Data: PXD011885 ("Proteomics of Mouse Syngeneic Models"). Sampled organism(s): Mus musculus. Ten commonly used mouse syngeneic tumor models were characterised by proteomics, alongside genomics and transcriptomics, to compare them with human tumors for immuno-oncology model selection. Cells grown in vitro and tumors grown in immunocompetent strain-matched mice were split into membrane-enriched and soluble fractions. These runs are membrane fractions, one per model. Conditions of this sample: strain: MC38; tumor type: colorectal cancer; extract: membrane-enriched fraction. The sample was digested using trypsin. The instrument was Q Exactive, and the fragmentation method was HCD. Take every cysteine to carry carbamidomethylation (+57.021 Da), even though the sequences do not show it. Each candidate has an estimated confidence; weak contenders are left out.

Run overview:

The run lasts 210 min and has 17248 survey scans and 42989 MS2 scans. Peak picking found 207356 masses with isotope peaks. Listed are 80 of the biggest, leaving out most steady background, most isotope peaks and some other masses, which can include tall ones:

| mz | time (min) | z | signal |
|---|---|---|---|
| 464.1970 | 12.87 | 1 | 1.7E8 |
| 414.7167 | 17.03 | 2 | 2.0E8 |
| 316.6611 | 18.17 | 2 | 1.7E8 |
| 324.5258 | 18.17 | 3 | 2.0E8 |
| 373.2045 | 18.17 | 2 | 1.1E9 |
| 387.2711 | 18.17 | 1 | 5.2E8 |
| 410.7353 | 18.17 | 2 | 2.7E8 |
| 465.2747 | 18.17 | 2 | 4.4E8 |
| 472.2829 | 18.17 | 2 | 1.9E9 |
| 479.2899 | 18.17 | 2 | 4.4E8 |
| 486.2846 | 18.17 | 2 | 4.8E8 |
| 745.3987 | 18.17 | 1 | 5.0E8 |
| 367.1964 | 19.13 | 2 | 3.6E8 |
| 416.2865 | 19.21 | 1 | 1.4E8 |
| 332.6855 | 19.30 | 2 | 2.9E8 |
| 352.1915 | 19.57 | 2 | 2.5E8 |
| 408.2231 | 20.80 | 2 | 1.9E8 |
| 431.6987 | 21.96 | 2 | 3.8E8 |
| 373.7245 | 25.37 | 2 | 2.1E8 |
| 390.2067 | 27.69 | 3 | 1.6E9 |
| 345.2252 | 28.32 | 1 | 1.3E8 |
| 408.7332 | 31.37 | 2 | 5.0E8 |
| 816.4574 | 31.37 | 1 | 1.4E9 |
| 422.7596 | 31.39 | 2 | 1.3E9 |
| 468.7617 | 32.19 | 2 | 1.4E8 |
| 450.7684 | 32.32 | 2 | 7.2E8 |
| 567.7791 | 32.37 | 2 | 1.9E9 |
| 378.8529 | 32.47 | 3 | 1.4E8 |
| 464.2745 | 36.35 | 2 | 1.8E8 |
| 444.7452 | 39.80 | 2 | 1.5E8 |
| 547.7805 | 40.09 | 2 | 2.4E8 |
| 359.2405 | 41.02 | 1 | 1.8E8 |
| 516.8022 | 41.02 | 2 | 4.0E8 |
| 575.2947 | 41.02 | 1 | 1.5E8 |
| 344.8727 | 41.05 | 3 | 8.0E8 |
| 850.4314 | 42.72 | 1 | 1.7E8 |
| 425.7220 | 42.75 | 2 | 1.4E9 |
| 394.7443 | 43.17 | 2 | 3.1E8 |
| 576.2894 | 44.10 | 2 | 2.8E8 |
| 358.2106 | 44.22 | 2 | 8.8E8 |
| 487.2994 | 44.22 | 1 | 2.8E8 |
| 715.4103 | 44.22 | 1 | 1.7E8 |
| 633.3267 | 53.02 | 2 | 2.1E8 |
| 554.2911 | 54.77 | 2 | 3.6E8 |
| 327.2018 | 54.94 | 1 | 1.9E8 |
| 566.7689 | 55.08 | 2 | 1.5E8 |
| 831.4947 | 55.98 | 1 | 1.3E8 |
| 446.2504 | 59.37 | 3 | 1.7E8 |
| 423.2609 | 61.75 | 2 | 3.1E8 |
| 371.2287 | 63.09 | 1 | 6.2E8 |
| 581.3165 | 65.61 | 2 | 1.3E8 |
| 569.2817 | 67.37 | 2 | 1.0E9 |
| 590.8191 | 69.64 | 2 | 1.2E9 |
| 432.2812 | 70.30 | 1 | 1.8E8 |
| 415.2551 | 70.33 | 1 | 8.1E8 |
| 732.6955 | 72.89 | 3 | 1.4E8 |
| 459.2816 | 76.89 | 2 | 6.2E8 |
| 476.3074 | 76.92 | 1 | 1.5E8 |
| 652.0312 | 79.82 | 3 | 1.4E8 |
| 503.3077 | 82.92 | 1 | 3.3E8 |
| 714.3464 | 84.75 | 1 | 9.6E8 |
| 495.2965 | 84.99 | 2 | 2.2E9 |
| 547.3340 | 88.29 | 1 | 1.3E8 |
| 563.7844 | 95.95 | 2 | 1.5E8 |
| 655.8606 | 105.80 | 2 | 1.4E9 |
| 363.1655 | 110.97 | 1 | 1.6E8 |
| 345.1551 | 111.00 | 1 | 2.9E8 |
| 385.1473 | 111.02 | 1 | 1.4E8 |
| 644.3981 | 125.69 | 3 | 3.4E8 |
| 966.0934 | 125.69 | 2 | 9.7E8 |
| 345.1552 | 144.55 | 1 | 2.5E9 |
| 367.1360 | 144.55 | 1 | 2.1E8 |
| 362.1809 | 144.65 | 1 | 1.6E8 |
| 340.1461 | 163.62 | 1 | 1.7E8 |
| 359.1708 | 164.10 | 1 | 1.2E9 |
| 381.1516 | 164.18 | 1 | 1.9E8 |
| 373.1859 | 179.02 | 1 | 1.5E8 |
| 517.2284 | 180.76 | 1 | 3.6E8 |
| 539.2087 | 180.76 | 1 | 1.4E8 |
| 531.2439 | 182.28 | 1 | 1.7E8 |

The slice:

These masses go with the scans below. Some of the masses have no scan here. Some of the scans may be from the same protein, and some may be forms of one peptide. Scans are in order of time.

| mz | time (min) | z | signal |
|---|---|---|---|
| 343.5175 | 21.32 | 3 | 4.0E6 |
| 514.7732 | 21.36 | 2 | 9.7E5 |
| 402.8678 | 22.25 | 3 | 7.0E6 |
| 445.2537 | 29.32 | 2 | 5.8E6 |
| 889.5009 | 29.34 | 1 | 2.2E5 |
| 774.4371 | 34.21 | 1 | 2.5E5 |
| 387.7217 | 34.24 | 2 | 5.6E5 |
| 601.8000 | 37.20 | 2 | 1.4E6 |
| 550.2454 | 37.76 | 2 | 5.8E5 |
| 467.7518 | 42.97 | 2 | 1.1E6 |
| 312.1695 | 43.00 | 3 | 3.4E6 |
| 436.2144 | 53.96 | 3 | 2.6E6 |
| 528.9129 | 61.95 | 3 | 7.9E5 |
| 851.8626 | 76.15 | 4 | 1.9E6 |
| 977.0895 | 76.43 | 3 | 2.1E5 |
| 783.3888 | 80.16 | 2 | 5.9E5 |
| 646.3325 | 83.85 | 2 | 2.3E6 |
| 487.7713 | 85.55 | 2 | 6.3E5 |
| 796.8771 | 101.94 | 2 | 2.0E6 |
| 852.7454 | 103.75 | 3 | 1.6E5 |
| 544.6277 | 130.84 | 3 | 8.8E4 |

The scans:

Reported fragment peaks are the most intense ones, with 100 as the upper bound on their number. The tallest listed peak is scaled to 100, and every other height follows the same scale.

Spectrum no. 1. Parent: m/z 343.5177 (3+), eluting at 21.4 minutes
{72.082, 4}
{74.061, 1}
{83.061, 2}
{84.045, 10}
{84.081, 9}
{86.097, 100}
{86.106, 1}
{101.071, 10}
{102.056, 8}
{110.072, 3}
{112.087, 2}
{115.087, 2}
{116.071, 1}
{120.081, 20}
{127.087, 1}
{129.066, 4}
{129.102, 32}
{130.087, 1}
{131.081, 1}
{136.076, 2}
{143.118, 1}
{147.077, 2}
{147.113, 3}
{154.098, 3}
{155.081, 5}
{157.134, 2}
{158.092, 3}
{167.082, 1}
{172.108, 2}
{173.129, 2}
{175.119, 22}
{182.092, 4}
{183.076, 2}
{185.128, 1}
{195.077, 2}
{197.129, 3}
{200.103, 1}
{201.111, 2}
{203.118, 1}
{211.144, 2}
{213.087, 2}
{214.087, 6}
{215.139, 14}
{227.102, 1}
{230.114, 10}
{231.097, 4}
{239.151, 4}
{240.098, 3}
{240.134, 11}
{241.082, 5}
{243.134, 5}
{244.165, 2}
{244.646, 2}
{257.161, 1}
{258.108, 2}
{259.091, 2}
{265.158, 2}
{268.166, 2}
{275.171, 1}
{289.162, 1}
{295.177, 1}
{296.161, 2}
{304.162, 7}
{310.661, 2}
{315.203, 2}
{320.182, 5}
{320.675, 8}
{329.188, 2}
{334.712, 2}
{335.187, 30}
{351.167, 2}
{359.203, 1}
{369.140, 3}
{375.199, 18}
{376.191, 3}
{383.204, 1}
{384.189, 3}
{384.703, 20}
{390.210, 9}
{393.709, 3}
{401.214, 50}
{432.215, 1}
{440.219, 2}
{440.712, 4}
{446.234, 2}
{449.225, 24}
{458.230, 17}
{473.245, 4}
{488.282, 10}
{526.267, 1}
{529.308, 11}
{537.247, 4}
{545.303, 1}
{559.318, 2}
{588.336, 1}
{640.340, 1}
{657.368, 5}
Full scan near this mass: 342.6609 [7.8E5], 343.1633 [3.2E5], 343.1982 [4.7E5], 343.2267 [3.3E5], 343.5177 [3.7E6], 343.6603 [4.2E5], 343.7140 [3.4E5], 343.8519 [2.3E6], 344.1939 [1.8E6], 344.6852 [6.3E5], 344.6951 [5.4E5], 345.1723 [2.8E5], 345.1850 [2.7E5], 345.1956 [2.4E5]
Explained peaks: 175.119 = y1 +R, 304.162 = y2 +E, 401.214 = y3 +P, 201.111 = y3++, 529.308 = y4 +K, 265.158 = y4++, 657.368 = y5 +Q, 329.188 = y5++, 393.709 = y6++ +E, 458.230 = y7++ +E, 243.134 = b2 +LE, 158.092 = y1-NH3, 383.204 = y3-H2O, 384.189 = y3-NH3, 640.340 = y5-NH3, 320.182 = y5-H2O++, 320.675 = y5-NH3++, 384.703 = y6-H2O++, 449.225 = y7-H2O++, 215.139 = a2, 227.102 = internal PE, 230.114 = internal EQ-CO, 231.097 = internal EE-CO, 240.098 = internal EQ-H2O, 241.082 = internal EE-H2O, 257.161 = internal QK, 258.108 = internal EQ, 259.091 = internal EE, 84.045 = imm E-H2O, 84.081 = imm K-NH3, 86.097 = imm L/I, 101.071 = imm Q, 102.056 = imm E, 112.087 = imm R-NH3
Match: LEEQKPER
Confidence in the match: confident

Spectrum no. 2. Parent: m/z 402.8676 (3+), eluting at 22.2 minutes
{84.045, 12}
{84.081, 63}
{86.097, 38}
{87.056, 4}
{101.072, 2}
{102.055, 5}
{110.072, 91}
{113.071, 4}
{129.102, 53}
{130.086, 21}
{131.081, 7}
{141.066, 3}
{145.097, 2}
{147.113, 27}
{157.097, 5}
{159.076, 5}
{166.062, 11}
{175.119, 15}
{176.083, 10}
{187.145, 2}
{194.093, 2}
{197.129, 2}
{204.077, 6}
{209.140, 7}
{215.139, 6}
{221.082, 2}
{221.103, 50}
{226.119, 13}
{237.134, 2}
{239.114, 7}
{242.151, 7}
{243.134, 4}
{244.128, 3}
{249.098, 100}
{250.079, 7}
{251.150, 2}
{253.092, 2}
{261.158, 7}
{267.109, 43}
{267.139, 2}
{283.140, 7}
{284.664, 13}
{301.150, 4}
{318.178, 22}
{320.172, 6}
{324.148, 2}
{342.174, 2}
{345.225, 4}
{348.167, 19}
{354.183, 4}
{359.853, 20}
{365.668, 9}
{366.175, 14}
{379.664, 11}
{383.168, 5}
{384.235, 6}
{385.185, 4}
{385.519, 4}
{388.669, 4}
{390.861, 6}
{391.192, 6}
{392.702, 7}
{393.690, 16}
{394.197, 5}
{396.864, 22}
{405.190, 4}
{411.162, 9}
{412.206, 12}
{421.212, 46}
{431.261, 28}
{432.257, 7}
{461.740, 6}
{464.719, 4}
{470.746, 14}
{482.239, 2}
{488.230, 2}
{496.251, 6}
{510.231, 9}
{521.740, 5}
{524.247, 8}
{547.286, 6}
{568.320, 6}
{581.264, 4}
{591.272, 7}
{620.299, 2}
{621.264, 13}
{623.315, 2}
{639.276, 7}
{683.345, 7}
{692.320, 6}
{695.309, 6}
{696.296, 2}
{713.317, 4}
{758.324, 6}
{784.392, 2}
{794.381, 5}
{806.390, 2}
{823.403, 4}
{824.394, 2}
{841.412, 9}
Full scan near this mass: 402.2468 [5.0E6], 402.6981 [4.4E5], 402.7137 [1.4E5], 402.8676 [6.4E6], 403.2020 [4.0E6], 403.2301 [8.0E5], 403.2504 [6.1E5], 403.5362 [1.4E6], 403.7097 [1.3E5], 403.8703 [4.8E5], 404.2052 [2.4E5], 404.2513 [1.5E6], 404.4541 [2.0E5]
Explained peaks: 147.113 = y1 +K, 261.158 = y2 +N, 131.081 = y2++, 318.178 = y3 +G, 431.261 = y4 +L, 568.320 = y5 +H, 284.664 = y5++, 683.345 = y6 +D, 342.174 = y6++, 784.392 = y7 +T, 392.702 = y7++, 841.412 = y8 +G, 421.212 = y8++, 470.746 = y9++ +V, 359.853 = y10+++ +H, 267.109 = b2 +EH, 366.175 = b3 +V, 524.247 = b5 +GT, 639.276 = b6 +D, 388.669 = b7++ +H, 129.102 = y1-H2O, 130.086 = y1-NH3, 244.128 = y2-NH3, 301.150 = y3-NH3, 823.403 = y8-H2O, 824.394 = y8-NH3, 412.206 = y8-H2O++, 461.740 = y9-H2O++, 249.098 = b2-H2O, 348.167 = b3-H2O, 405.190 = b4-H2O, 621.264 = b6-H2O, 758.324 = b7-H2O, 379.664 = b7-H2O++, 464.719 = b9-H2O++, 521.740 = b10-H2O++, 102.055 = a1, 239.114 = a2, 496.251 = a5, 396.864 = prec-H2O+++, 141.066 = internal GT-H2O, 157.097 = internal VG, 159.076 = internal GT, 209.140 = internal HV-CO, 237.134 = internal HV, 251.150 = internal HL, 253.092 = internal DH, 411.162 = internal GTDH, 84.045 = imm E-H2O, 84.081 = imm K-NH3, 86.097 = imm L/I, 87.056 = imm N, 110.072 = imm H
Match: EHVGTDHLGNK
Confidence in the match: confident

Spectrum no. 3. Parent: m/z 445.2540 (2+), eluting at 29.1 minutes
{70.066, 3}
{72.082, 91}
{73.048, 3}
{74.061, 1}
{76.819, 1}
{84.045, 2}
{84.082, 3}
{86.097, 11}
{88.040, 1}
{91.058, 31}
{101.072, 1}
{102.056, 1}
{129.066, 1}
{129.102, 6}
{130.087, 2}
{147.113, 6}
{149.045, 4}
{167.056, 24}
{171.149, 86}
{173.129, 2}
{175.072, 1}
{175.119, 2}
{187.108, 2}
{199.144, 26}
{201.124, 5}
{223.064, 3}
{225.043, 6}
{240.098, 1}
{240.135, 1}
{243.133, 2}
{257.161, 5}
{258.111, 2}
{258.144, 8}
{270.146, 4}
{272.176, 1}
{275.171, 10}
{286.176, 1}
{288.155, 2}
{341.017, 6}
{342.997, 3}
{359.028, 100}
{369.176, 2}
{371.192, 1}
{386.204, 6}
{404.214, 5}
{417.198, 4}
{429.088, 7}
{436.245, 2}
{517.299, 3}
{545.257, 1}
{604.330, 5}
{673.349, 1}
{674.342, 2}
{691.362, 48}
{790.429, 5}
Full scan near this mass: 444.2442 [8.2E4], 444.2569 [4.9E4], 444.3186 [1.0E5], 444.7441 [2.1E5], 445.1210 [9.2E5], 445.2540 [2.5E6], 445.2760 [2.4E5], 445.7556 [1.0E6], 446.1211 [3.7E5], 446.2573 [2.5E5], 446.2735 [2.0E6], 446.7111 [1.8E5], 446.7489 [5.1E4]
Explained peaks: 147.113 = y1 +K, 275.171 = y2 +Q, 404.214 = y3 +E, 517.299 = y4 +I, 604.330 = y5 +S, 691.362 = y6 +S, 790.429 = y7 +V, 199.144 = b2 +VV, 286.176 = b3 +S, 129.102 = y1-H2O, 130.087 = y1-NH3, 257.161 = y2-H2O, 258.144 = y2-NH3, 386.204 = y3-H2O, 673.349 = y6-H2O, 674.342 = y6-NH3, 171.149 = a2, 436.245 = prec-H2O++, 173.129 = internal SI-CO, 175.072 = internal SS, 187.108 = internal VS, 201.124 = internal SI, 240.098 = internal EQ-H2O, 243.133 = internal IE, 258.111 = internal EQ, 270.146 = internal SSI-H2O, 288.155 = internal SSI, 371.192 = internal IEQ, 417.198 = internal SSIE, 72.082 = imm V, 84.045 = imm E-H2O, 84.082 = imm K-NH3, 86.097 = imm L/I, 101.072 = imm Q, 102.056 = imm E
Match: VVSSIEQK
Confidence in the match: confident

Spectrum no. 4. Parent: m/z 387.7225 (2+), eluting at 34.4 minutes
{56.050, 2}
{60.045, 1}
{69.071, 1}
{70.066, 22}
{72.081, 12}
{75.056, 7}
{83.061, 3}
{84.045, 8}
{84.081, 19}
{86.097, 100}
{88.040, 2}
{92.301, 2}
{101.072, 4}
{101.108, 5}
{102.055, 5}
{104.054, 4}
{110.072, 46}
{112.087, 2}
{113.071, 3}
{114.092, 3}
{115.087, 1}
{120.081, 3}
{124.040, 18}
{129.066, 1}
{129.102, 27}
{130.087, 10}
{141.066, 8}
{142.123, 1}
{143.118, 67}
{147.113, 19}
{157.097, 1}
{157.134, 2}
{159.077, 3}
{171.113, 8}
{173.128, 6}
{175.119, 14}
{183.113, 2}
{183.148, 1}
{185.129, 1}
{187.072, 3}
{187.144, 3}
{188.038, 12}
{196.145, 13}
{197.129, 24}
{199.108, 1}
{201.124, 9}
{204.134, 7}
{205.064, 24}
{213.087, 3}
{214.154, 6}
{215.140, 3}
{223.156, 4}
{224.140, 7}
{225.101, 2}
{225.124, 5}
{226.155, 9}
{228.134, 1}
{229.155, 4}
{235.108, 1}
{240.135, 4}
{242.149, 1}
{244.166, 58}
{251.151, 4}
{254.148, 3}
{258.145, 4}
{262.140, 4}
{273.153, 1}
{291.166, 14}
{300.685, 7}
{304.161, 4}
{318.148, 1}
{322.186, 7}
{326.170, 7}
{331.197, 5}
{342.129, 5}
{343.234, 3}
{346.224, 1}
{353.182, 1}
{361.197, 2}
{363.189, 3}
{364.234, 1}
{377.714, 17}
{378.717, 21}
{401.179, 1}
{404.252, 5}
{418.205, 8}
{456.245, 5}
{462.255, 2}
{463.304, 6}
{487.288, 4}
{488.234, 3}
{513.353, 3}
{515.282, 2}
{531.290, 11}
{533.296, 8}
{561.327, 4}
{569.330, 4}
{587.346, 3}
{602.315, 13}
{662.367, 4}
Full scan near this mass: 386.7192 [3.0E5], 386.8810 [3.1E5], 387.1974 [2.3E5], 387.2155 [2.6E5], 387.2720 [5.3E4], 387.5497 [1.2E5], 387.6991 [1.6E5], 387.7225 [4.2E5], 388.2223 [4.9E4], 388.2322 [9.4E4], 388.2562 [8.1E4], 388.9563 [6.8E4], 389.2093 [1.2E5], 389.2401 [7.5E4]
Explained peaks: 147.113 = y1 +K, 204.134 = y2 +G, 291.166 = y3 +S, 404.252 = y4 +I, 533.296 = y5 +E, 242.149 = b2 +QL, 129.102 = y1-H2O, 130.087 = y1-NH3, 273.153 = y3-H2O, 515.282 = y5-H2O, 258.145 = y5-H2O++, 224.140 = b2-H2O, 225.124 = b2-NH3, 353.182 = b3-H2O, 101.072 = a1, 214.154 = a2, 378.717 = prec-H2O++, 60.045 = imm S, 84.045 = imm E-H2O, 84.081 = imm K-NH3, 86.097 = imm L/I, 101.108 = imm K, 102.055 = imm E
Match: QLEISGK
Confidence in the match: confident

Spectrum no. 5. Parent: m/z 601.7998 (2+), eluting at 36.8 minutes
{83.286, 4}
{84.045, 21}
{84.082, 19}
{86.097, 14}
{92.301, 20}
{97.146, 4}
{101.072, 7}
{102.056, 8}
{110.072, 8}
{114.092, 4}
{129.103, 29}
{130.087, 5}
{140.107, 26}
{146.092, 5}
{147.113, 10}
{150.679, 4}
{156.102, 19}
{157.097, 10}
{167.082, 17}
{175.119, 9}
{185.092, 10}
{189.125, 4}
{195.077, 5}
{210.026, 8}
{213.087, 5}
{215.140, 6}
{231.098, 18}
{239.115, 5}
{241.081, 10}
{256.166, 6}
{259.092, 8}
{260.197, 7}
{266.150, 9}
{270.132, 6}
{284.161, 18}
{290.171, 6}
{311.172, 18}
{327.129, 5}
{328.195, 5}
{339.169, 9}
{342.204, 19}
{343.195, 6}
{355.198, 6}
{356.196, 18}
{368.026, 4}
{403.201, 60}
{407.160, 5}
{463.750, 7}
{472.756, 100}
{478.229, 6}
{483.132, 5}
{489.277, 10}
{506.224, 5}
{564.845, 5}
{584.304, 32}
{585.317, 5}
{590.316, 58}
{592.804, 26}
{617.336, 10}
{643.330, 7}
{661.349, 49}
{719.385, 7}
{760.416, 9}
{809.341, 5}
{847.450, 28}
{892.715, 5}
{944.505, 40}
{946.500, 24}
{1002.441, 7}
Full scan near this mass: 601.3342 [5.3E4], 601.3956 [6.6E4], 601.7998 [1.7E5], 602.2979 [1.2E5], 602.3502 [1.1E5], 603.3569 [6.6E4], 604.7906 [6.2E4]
Explained peaks: 147.113 = y1 +K, 590.316 = y6, 661.349 = y7 +A, 760.416 = y8 +V, 847.450 = y9 +S, 944.505 = y10 +P, 472.756 = y10++, 259.092 = b2 +EE, 129.103 = y1-H2O, 130.087 = y1-NH3, 463.750 = y10-H2O++, 241.081 = b2-H2O, 102.056 = a1, 231.098 = a2, 266.150 = internal PSV-H2O, 284.161 = internal PSV, 355.198 = internal PSVA, 84.045 = imm E-H2O, 84.082 = imm K-NH3
Match: EEPSVAPTSTGK
Confidence in the match: confident

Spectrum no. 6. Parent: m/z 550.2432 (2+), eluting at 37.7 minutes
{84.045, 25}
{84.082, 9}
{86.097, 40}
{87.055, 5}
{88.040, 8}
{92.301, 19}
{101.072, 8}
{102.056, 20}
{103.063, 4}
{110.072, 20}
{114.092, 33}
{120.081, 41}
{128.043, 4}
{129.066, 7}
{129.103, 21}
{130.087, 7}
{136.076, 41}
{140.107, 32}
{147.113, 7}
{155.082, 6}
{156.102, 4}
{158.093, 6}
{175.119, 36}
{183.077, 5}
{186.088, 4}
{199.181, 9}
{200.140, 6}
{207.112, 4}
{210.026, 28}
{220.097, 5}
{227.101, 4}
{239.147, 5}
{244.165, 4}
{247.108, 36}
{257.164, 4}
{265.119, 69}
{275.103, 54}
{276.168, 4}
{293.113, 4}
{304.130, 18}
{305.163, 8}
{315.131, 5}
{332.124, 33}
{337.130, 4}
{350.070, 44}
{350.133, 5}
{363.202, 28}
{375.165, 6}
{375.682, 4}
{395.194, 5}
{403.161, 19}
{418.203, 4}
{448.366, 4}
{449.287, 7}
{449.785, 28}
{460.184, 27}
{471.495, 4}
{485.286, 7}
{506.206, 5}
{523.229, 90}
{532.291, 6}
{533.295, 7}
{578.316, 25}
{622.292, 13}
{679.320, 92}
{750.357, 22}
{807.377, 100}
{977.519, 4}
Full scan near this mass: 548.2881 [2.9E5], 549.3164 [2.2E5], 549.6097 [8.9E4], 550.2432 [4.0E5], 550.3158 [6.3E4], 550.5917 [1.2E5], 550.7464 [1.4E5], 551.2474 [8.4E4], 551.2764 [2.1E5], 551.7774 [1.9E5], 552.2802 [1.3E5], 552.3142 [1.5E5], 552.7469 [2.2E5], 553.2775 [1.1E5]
Explained peaks: 175.119 = y1 +R, 276.168 = y2 +T, 363.202 = y3 +S, 523.229 = y4 +C, 622.292 = y5 +V, 679.320 = y6 +G, 750.357 = y7 +A, 375.682 = y7++, 807.377 = y8 +G, 293.113 = b2 +EY, 350.133 = b3 +G, 158.093 = y1-NH3, 506.206 = y4-NH3, 275.103 = b2-H2O, 332.124 = b3-H2O, 403.161 = b4-H2O, 460.184 = b5-H2O, 102.056 = a1, 265.119 = a2, 101.072 = internal GA-CO, 129.066 = internal GA, 186.088 = internal GAG, 84.045 = imm E-H2O, 136.076 = imm Y
Match: EYGAGVCSTR
Confidence in the match: probable

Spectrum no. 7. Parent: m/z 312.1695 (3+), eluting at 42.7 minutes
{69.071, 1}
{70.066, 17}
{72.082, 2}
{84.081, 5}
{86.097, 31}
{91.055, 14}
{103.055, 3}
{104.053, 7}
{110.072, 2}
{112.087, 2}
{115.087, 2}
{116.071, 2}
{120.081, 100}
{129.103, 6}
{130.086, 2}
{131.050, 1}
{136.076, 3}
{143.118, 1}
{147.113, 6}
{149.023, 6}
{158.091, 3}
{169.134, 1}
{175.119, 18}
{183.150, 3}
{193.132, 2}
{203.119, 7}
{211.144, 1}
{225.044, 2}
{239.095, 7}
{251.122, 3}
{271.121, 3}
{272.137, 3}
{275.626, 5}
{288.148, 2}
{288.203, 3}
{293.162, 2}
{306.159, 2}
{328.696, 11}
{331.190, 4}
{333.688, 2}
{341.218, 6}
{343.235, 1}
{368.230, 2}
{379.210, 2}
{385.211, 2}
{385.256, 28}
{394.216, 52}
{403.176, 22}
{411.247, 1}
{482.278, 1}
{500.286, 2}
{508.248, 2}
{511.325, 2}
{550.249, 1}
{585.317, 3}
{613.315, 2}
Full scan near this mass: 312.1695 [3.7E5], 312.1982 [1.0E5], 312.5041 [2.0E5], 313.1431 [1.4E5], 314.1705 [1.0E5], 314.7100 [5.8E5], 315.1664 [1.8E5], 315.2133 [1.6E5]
Explained peaks: 175.119 = y1 +R, 288.203 = y2 +I, 385.256 = y3 +P, 193.132 = y3++, 500.286 = y4 +D, 328.696 = y5++ +R, 394.216 = y6++ +M, 550.249 = b4, 275.626 = b4++, 158.091 = y1-NH3, 368.230 = y3-NH3, 482.278 = y4-H2O, 385.211 = y6-H2O++, 251.122 = a2, 183.150 = internal PI-CO, 211.144 = internal PI, 272.137 = internal RD, 288.148 = internal MR, 403.176 = internal MRD, 70.066 = imm P, 86.097 = imm L/I, 104.053 = imm M, 112.087 = imm R-NH3, 120.081 = imm F
Match: FMRDPIR
Confidence in the match: confident

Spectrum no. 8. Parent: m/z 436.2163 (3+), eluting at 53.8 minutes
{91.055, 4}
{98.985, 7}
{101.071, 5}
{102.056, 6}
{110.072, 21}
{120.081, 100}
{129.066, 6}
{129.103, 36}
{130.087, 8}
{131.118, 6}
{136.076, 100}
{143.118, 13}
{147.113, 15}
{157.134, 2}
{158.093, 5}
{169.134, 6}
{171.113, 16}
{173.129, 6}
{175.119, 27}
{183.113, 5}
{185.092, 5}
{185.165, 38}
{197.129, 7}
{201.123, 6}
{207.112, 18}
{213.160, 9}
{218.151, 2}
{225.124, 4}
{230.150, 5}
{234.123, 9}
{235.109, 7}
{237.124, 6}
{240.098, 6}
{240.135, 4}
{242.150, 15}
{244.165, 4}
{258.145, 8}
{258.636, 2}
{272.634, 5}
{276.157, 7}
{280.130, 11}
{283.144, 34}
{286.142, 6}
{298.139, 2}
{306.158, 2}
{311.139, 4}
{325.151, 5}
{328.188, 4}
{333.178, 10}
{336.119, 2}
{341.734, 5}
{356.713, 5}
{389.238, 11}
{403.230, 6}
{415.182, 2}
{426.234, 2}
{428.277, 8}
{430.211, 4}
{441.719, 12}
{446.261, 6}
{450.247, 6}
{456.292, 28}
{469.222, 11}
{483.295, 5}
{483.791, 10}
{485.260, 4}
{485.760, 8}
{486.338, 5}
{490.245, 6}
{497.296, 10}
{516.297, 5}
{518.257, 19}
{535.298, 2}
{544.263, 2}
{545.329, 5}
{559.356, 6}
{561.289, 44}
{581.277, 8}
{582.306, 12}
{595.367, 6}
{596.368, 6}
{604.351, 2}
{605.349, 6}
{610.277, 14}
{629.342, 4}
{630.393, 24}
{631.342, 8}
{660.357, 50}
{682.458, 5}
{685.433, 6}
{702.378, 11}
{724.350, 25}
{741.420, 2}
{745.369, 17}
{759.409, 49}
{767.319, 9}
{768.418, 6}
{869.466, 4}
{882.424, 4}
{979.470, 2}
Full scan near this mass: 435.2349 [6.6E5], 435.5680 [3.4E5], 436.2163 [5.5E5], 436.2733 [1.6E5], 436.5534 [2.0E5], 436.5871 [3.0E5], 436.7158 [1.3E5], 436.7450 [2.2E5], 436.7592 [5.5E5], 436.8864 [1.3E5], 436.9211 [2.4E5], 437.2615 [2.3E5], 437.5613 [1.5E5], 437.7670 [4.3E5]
Explained peaks: 175.119 = y1 +R, 306.158 = y2 +M, 469.222 = y3 +Y, 582.306 = y4 +L, 745.369 = y5 +Y, 882.424 = y6 +H, 441.719 = y6++, 979.470 = y7 +P, 490.245 = y7++, 158.093 = y1-NH3, 283.144 = y4-NH3++, 581.277 = y9-NH3++, 240.098 = b2-NH3, 311.139 = b3-NH3, 544.263 = b5-H2O, 272.634 = b5-H2O++, 101.071 = a1, 430.211 = prec-H2O+++, 110.072 = imm H, 136.076 = imm Y
Match: QQAPHYLYMR
Confidence in the match: confident

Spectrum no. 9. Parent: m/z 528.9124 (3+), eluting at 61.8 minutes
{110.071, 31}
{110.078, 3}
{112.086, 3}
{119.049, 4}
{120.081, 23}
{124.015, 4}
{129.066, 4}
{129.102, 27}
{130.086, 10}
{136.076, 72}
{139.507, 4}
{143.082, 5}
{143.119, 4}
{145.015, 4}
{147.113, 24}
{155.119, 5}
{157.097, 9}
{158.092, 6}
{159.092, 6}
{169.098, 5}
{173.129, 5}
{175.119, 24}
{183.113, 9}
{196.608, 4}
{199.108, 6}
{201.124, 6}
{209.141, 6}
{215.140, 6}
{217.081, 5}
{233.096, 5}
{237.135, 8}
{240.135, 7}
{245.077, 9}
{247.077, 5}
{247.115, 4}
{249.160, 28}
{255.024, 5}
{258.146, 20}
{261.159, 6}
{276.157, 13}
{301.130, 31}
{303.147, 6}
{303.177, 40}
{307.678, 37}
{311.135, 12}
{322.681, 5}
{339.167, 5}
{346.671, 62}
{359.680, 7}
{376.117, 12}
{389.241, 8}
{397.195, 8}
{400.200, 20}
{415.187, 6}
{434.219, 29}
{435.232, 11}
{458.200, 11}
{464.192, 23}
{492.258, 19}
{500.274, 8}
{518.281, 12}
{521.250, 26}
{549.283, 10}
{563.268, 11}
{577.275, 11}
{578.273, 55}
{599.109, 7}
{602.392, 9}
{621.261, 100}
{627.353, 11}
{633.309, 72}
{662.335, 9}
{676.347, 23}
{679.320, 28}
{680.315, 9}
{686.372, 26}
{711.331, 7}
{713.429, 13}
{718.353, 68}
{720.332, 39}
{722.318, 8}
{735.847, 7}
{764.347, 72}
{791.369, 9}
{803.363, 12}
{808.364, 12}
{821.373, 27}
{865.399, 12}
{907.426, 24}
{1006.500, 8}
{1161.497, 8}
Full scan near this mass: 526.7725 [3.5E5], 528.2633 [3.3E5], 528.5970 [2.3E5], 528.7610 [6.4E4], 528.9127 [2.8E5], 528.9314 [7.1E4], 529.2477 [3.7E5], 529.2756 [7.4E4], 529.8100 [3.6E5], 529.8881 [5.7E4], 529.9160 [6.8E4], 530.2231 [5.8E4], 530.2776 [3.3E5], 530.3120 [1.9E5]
Explained peaks: 147.113 = y1 +K, 276.157 = y2 +E, 389.241 = y3 +I, 518.281 = y4 +E, 633.309 = y5 +D, 764.347 = y6 +M, 865.399 = y7 +T, 711.331 = y12++, 621.261 = b5, 311.135 = b5++, 720.332 = b6 +V, 821.373 = b7 +T, 129.102 = y1-H2O, 130.086 = y1-NH3, 258.146 = y2-H2O, 500.274 = y4-H2O, 803.363 = b7-H2O, 376.117 = internal MDE, 458.200 = internal GRED, 112.086 = imm R-NH3, 136.076 = imm Y
Match: YGREDVTMDEIEK
Confidence in the match: confident
Probably mixed in: IYYHVVETGSMGAR, 3+, precursor 528.26. Ions: 175.119 = y1, 303.177 = y3, 434.219 = y4, 521.250 = y5, 577.275 = b4, 578.273 = y6, 676.347 = b5, 679.320 = y7, 808.364 = y8, 907.426 = y9, 1006.500 = y10

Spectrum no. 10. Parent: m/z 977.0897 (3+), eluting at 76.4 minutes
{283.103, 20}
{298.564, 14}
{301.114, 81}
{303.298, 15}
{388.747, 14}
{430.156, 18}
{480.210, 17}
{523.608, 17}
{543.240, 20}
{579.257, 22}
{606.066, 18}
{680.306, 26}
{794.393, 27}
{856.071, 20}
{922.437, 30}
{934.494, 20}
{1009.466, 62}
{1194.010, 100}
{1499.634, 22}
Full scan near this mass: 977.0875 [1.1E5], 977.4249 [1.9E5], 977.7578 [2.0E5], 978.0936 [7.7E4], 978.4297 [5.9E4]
Explained peaks: 579.257 = y5, 680.306 = y6 +T, 922.437 = y8 +EL, 1009.466 = y9 +S, 1194.010 = y23++, 301.114 = b3 +GNE, 543.240 = b5 +IE, 283.103 = b3-H2O
Match: GNEIEPGNNAYGSQSDTDASELTSEESK
Confidence in the match: possible

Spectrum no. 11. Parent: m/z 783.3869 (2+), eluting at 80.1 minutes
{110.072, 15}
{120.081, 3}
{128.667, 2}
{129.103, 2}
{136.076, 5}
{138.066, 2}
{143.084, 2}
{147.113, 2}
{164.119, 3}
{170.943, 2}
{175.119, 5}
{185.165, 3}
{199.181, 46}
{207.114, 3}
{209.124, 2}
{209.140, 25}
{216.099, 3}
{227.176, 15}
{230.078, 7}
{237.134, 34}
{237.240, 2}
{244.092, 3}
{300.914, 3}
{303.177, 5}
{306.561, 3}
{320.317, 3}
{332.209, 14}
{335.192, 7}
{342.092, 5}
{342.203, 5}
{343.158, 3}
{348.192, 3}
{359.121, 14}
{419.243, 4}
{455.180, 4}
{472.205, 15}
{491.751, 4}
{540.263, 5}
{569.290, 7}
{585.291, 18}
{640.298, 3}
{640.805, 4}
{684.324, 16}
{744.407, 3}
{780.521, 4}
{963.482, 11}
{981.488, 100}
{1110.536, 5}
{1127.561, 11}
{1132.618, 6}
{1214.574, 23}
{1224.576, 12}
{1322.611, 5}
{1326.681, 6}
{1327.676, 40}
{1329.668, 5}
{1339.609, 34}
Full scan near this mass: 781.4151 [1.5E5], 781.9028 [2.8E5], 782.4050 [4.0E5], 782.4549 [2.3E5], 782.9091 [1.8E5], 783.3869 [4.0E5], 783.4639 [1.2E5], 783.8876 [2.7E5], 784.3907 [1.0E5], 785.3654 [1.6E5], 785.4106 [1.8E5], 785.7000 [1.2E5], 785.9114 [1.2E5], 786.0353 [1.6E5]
Explained peaks: 147.113 = y1 +K, 335.192 = y3 +ST, 569.290 = y5 +SF, 684.324 = y6 +D, 981.488 = y9 +PSI, 1110.536 = y10 +E, 1224.576 = y11 +N, 1339.609 = y12 +D, 227.176 = b2 +II, 342.203 = b3 +D, 585.291 = b5 +NE, 129.103 = y1-H2O, 963.482 = y9-H2O, 1214.574 = b11-NH3, 199.181 = a2, 216.099 = internal NE-CO, 230.078 = internal DN, 244.092 = internal NE, 359.121 = internal DNE, 472.205 = internal IDNE, 120.081 = imm F
Match: IIDNEPSIDSFSTK
Confidence in the match: confident

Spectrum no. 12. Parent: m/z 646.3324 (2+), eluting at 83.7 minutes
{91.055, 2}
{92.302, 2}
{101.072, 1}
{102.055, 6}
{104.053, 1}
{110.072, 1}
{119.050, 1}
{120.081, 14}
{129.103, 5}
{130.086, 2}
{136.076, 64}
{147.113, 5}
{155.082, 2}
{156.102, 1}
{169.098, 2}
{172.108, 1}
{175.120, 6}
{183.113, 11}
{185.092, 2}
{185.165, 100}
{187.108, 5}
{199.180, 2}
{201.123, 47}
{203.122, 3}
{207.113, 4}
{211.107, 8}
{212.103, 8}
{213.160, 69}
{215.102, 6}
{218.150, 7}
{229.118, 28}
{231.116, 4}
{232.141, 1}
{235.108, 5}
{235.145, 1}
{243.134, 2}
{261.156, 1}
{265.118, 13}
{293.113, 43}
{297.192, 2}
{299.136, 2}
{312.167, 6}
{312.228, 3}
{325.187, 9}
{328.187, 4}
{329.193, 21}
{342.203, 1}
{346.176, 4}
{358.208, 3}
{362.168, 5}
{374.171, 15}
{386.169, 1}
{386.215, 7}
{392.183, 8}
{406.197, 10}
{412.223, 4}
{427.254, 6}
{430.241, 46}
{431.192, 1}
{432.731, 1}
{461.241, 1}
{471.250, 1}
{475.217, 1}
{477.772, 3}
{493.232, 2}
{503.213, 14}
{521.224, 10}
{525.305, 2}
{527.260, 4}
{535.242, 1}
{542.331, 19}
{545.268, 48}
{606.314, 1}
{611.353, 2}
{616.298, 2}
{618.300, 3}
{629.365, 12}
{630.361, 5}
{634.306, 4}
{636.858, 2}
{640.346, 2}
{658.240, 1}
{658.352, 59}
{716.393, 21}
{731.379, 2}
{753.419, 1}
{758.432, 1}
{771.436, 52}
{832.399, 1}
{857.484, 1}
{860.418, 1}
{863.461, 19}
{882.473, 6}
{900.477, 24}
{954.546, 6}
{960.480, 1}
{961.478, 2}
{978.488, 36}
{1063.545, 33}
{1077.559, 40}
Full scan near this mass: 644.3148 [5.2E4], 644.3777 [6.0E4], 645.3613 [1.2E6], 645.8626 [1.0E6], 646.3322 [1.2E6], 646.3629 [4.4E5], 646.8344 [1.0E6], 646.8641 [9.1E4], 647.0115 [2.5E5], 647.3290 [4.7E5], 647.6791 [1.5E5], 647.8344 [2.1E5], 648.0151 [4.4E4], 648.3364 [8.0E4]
Explained peaks: 175.120 = y1 +R, 232.141 = y2 +G, 329.193 = y3 +P, 430.241 = y4 +T, 545.268 = y5 +D, 658.352 = y6 +L, 771.436 = y7 +L, 900.477 = y8 +E, 1063.545 = y9 +Y, 229.118 = b2 +EV, 392.183 = b3 +Y, 521.224 = b4 +E, 634.306 = b5 +L, 312.167 = y3-NH3, 527.260 = y5-H2O, 640.346 = y6-H2O, 753.419 = y7-H2O, 882.473 = y8-H2O, 211.107 = b2-H2O, 374.171 = b3-H2O, 503.213 = b4-H2O, 616.298 = b5-H2O, 102.055 = a1, 201.123 = a2, 493.232 = a4, 606.314 = a5, 155.082 = internal PG, 243.134 = internal EL, 265.118 = internal YE-CO, 293.113 = internal YE, 342.203 = internal LLD, 406.197 = internal YEL, 136.076 = imm Y
Match: EVYELLDTPGR
Confidence in the match: confident

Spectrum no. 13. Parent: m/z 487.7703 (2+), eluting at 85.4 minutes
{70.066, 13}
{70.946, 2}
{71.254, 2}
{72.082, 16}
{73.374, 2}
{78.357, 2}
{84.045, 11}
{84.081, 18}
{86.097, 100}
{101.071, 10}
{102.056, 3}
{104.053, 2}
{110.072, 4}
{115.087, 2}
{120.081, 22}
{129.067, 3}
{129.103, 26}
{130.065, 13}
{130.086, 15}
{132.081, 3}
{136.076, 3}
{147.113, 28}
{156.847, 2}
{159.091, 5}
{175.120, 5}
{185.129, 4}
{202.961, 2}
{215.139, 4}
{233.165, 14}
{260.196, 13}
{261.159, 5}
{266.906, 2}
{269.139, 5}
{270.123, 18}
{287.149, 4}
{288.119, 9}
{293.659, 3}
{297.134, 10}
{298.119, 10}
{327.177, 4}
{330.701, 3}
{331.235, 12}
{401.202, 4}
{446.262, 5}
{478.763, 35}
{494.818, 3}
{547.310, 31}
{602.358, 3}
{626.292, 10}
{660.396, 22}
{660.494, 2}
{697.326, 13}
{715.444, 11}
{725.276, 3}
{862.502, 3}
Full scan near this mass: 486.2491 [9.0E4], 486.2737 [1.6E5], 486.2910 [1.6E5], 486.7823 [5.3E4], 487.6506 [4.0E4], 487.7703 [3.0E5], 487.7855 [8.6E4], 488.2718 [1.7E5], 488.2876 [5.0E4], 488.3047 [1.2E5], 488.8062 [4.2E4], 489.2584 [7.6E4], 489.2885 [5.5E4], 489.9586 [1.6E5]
Explained peaks: 147.113 = y1 +K, 260.196 = y2 +L, 331.235 = y3 +A, 446.262 = y4 +D, 547.310 = y5 +T, 660.396 = y6 +L, 330.701 = y6++, 129.103 = y1-H2O, 130.086 = y1-NH3, 297.134 = b2-H2O, 298.119 = b2-NH3, 626.292 = b5-H2O, 697.326 = b6-H2O, 101.071 = a1, 287.149 = a2, 478.763 = prec-H2O++, 185.129 = internal AL, 215.139 = internal LT, 288.119 = internal TDA, 401.202 = internal LTDA, 84.045 = imm Q-NH3, 84.081 = imm K-NH3, 86.097 = imm L/I, 159.091 = imm W
Match: QWLTDALK
Confidence in the match: confident

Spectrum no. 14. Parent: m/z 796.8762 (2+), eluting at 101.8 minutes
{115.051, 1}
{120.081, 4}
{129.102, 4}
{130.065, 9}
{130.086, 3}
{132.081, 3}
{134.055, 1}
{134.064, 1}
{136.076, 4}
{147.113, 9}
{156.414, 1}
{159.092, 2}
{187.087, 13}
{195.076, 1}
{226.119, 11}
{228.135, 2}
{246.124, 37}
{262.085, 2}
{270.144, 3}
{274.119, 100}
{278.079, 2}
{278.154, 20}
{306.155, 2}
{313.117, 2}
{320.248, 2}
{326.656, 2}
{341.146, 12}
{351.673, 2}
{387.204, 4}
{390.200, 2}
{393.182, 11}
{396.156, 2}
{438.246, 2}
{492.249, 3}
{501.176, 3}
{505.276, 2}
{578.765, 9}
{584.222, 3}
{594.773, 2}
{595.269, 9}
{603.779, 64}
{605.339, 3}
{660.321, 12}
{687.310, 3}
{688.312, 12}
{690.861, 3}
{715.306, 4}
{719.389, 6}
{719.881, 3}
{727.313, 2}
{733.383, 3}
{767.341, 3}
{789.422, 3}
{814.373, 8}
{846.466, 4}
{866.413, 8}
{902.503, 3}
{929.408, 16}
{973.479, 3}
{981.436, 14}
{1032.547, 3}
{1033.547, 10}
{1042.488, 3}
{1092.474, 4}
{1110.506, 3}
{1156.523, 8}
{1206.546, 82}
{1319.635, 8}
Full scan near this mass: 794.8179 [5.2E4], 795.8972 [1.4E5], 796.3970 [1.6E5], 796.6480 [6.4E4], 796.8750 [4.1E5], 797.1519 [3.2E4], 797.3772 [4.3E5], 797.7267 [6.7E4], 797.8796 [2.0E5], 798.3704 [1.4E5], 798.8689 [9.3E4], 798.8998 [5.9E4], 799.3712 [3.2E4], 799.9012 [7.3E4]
Explained peaks: 147.113 = y1 +K, 278.154 = y2 +M, 393.182 = y3 +D, 492.249 = y4 +V, 605.339 = y5 +L, 866.413 = y7 +CT, 981.436 = y8 +D, 1206.546 = y10 +PQ, 603.779 = y10++, 1319.635 = y11 +L, 660.321 = y11++, 274.119 = b2 +SW, 387.204 = b3 +L, 129.102 = y1-H2O, 130.086 = y1-NH3, 1092.474 = y9-NH3, 594.773 = y10-H2O++, 595.269 = y10-NH3++, 246.124 = a2, 226.119 = internal PQ, 262.085 = internal CT, 341.146 = internal PQD, 501.176 = internal PQDC, 715.306 = internal PQDCTL, 159.092 = imm W
Match: SWLPQDCTLVDMK
Confidence in the match: confident

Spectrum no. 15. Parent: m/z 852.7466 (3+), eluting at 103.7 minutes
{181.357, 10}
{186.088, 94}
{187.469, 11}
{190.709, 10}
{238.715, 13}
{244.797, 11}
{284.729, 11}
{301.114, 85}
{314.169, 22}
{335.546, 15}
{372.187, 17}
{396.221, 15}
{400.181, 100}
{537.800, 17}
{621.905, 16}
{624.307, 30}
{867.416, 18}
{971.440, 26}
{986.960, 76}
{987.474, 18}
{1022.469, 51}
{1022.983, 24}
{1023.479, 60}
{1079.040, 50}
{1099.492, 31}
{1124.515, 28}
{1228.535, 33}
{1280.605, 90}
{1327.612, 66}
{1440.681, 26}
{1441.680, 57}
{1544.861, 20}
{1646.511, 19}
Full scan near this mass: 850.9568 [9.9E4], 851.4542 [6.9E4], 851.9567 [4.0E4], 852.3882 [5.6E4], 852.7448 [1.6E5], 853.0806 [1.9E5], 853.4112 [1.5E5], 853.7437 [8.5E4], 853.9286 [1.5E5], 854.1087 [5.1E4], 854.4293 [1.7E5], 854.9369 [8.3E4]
Explained peaks: 971.440 = y8, 1099.492 = y9 +Q, 1228.535 = y10 +E, 1327.612 = y11 +V, 1440.681 = y12 +I, 986.960 = y18++, 1022.469 = y19++ +A, 1079.040 = y20++ +I, 186.088 = b2 +NA, 301.114 = b3 +D, 400.181 = b4 +V, 624.307 = b7-NH3, 372.187 = a4
Match: NADVIAGFDGGVIVEQGNHDELMR
Confidence in the match: probable

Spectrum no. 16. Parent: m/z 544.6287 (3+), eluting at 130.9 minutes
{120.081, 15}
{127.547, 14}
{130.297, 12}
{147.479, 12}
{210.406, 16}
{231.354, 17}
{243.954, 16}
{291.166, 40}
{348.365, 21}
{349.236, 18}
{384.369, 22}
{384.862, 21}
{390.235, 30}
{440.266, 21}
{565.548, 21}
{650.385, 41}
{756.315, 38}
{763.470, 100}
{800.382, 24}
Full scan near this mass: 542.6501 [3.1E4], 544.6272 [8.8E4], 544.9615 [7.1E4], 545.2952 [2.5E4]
Explained peaks: 291.166 = y3 +GSK, 390.235 = y4 +V, 650.385 = y6 +FL, 763.470 = y7 +L, 756.315 = b7, 120.081 = imm F
Match: ENDPSNVLLFLVGSK
Confidence in the match: probable

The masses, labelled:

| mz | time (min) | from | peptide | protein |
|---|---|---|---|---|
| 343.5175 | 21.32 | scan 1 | LEEQKPER | Tpt1 |
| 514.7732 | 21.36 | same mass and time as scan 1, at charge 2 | LEEQKPER | Tpt1 |
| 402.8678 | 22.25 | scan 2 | EHVGTDHLGNK | Ndufaf2 |
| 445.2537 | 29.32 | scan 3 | VVSSIEQK | Ywhaz |
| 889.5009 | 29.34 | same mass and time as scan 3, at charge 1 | VVSSIEQK | Ywhaz |
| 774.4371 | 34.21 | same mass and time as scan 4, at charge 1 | QLEISGK | Abcb1b (or a close relative) |
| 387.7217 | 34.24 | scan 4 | QLEISGK | Abcb1b (or a close relative) |
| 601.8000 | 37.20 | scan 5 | EEPSVAPTSTGK | Ndufaf2 |
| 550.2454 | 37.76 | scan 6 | EYGAGVCSTR | Sptlc2 |
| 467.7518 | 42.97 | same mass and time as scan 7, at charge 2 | FMRDPIR | Eif4a1 (or a close relative) |
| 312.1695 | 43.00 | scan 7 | FMRDPIR | Eif4a1 (or a close relative) |
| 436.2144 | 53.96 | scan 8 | QQAPHYLYMR | Rrp7a |
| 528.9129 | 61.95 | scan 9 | YGREDVTMDEIEK | Abcb1b (or a close relative) |
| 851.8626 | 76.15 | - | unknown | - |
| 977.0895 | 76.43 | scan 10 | GNEIEPGNNAYGSQSDTDASELTSEESK (uncertain) | Abcb1b, if the peptide is right |
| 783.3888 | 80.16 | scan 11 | IIDNEPSIDSFSTK | Abcb1b |
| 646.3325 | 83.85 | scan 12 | EVYELLDTPGR | Paics |
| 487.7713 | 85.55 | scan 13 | QWLTDALK | Rab34 |
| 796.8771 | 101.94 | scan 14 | SWLPQDCTLVDMK | Paics |
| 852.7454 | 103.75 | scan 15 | NADVIAGFDGGVIVEQGNHDELMR | Abcb1b (or a close relative) |
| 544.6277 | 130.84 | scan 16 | ENDPSNVLLFLVGSK | Rab34 |

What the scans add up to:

- Scans 2 and 5: 2 peptides of NADH dehydrogenase [ubiquinone] 1 alpha subcomplex assembly factor 2 (Ndufaf2, Q59J78). These scans cover residues 21-31 and 140-151 of its 168 residues.
- Scans 4, 9, 11 and 15: 4 peptides of ATP-dependent translocase ABCB1 (Abcb1b, P06795). These scans cover residues 367-380, 489-501, 593-616 and 887-893 of its 1276 residues. 3 of the peptides could also come from a close relative. Scan 10 may belong here too.
- Scans 12 and 14: 2 peptides of Bifunctional phosphoribosylaminoimidazole carboxylase/phosphoribosylaminoimidazole succinocarboxamide synthetase (Paics, Q9DCL9). These scans cover residues 20-30 and 179-191 of its 425 residues.
- Scans 13 and 16: 2 peptides of Ras-related protein Rab-34 (Rab34, Q64008). These scans cover residues 145-167 of its 259 residues.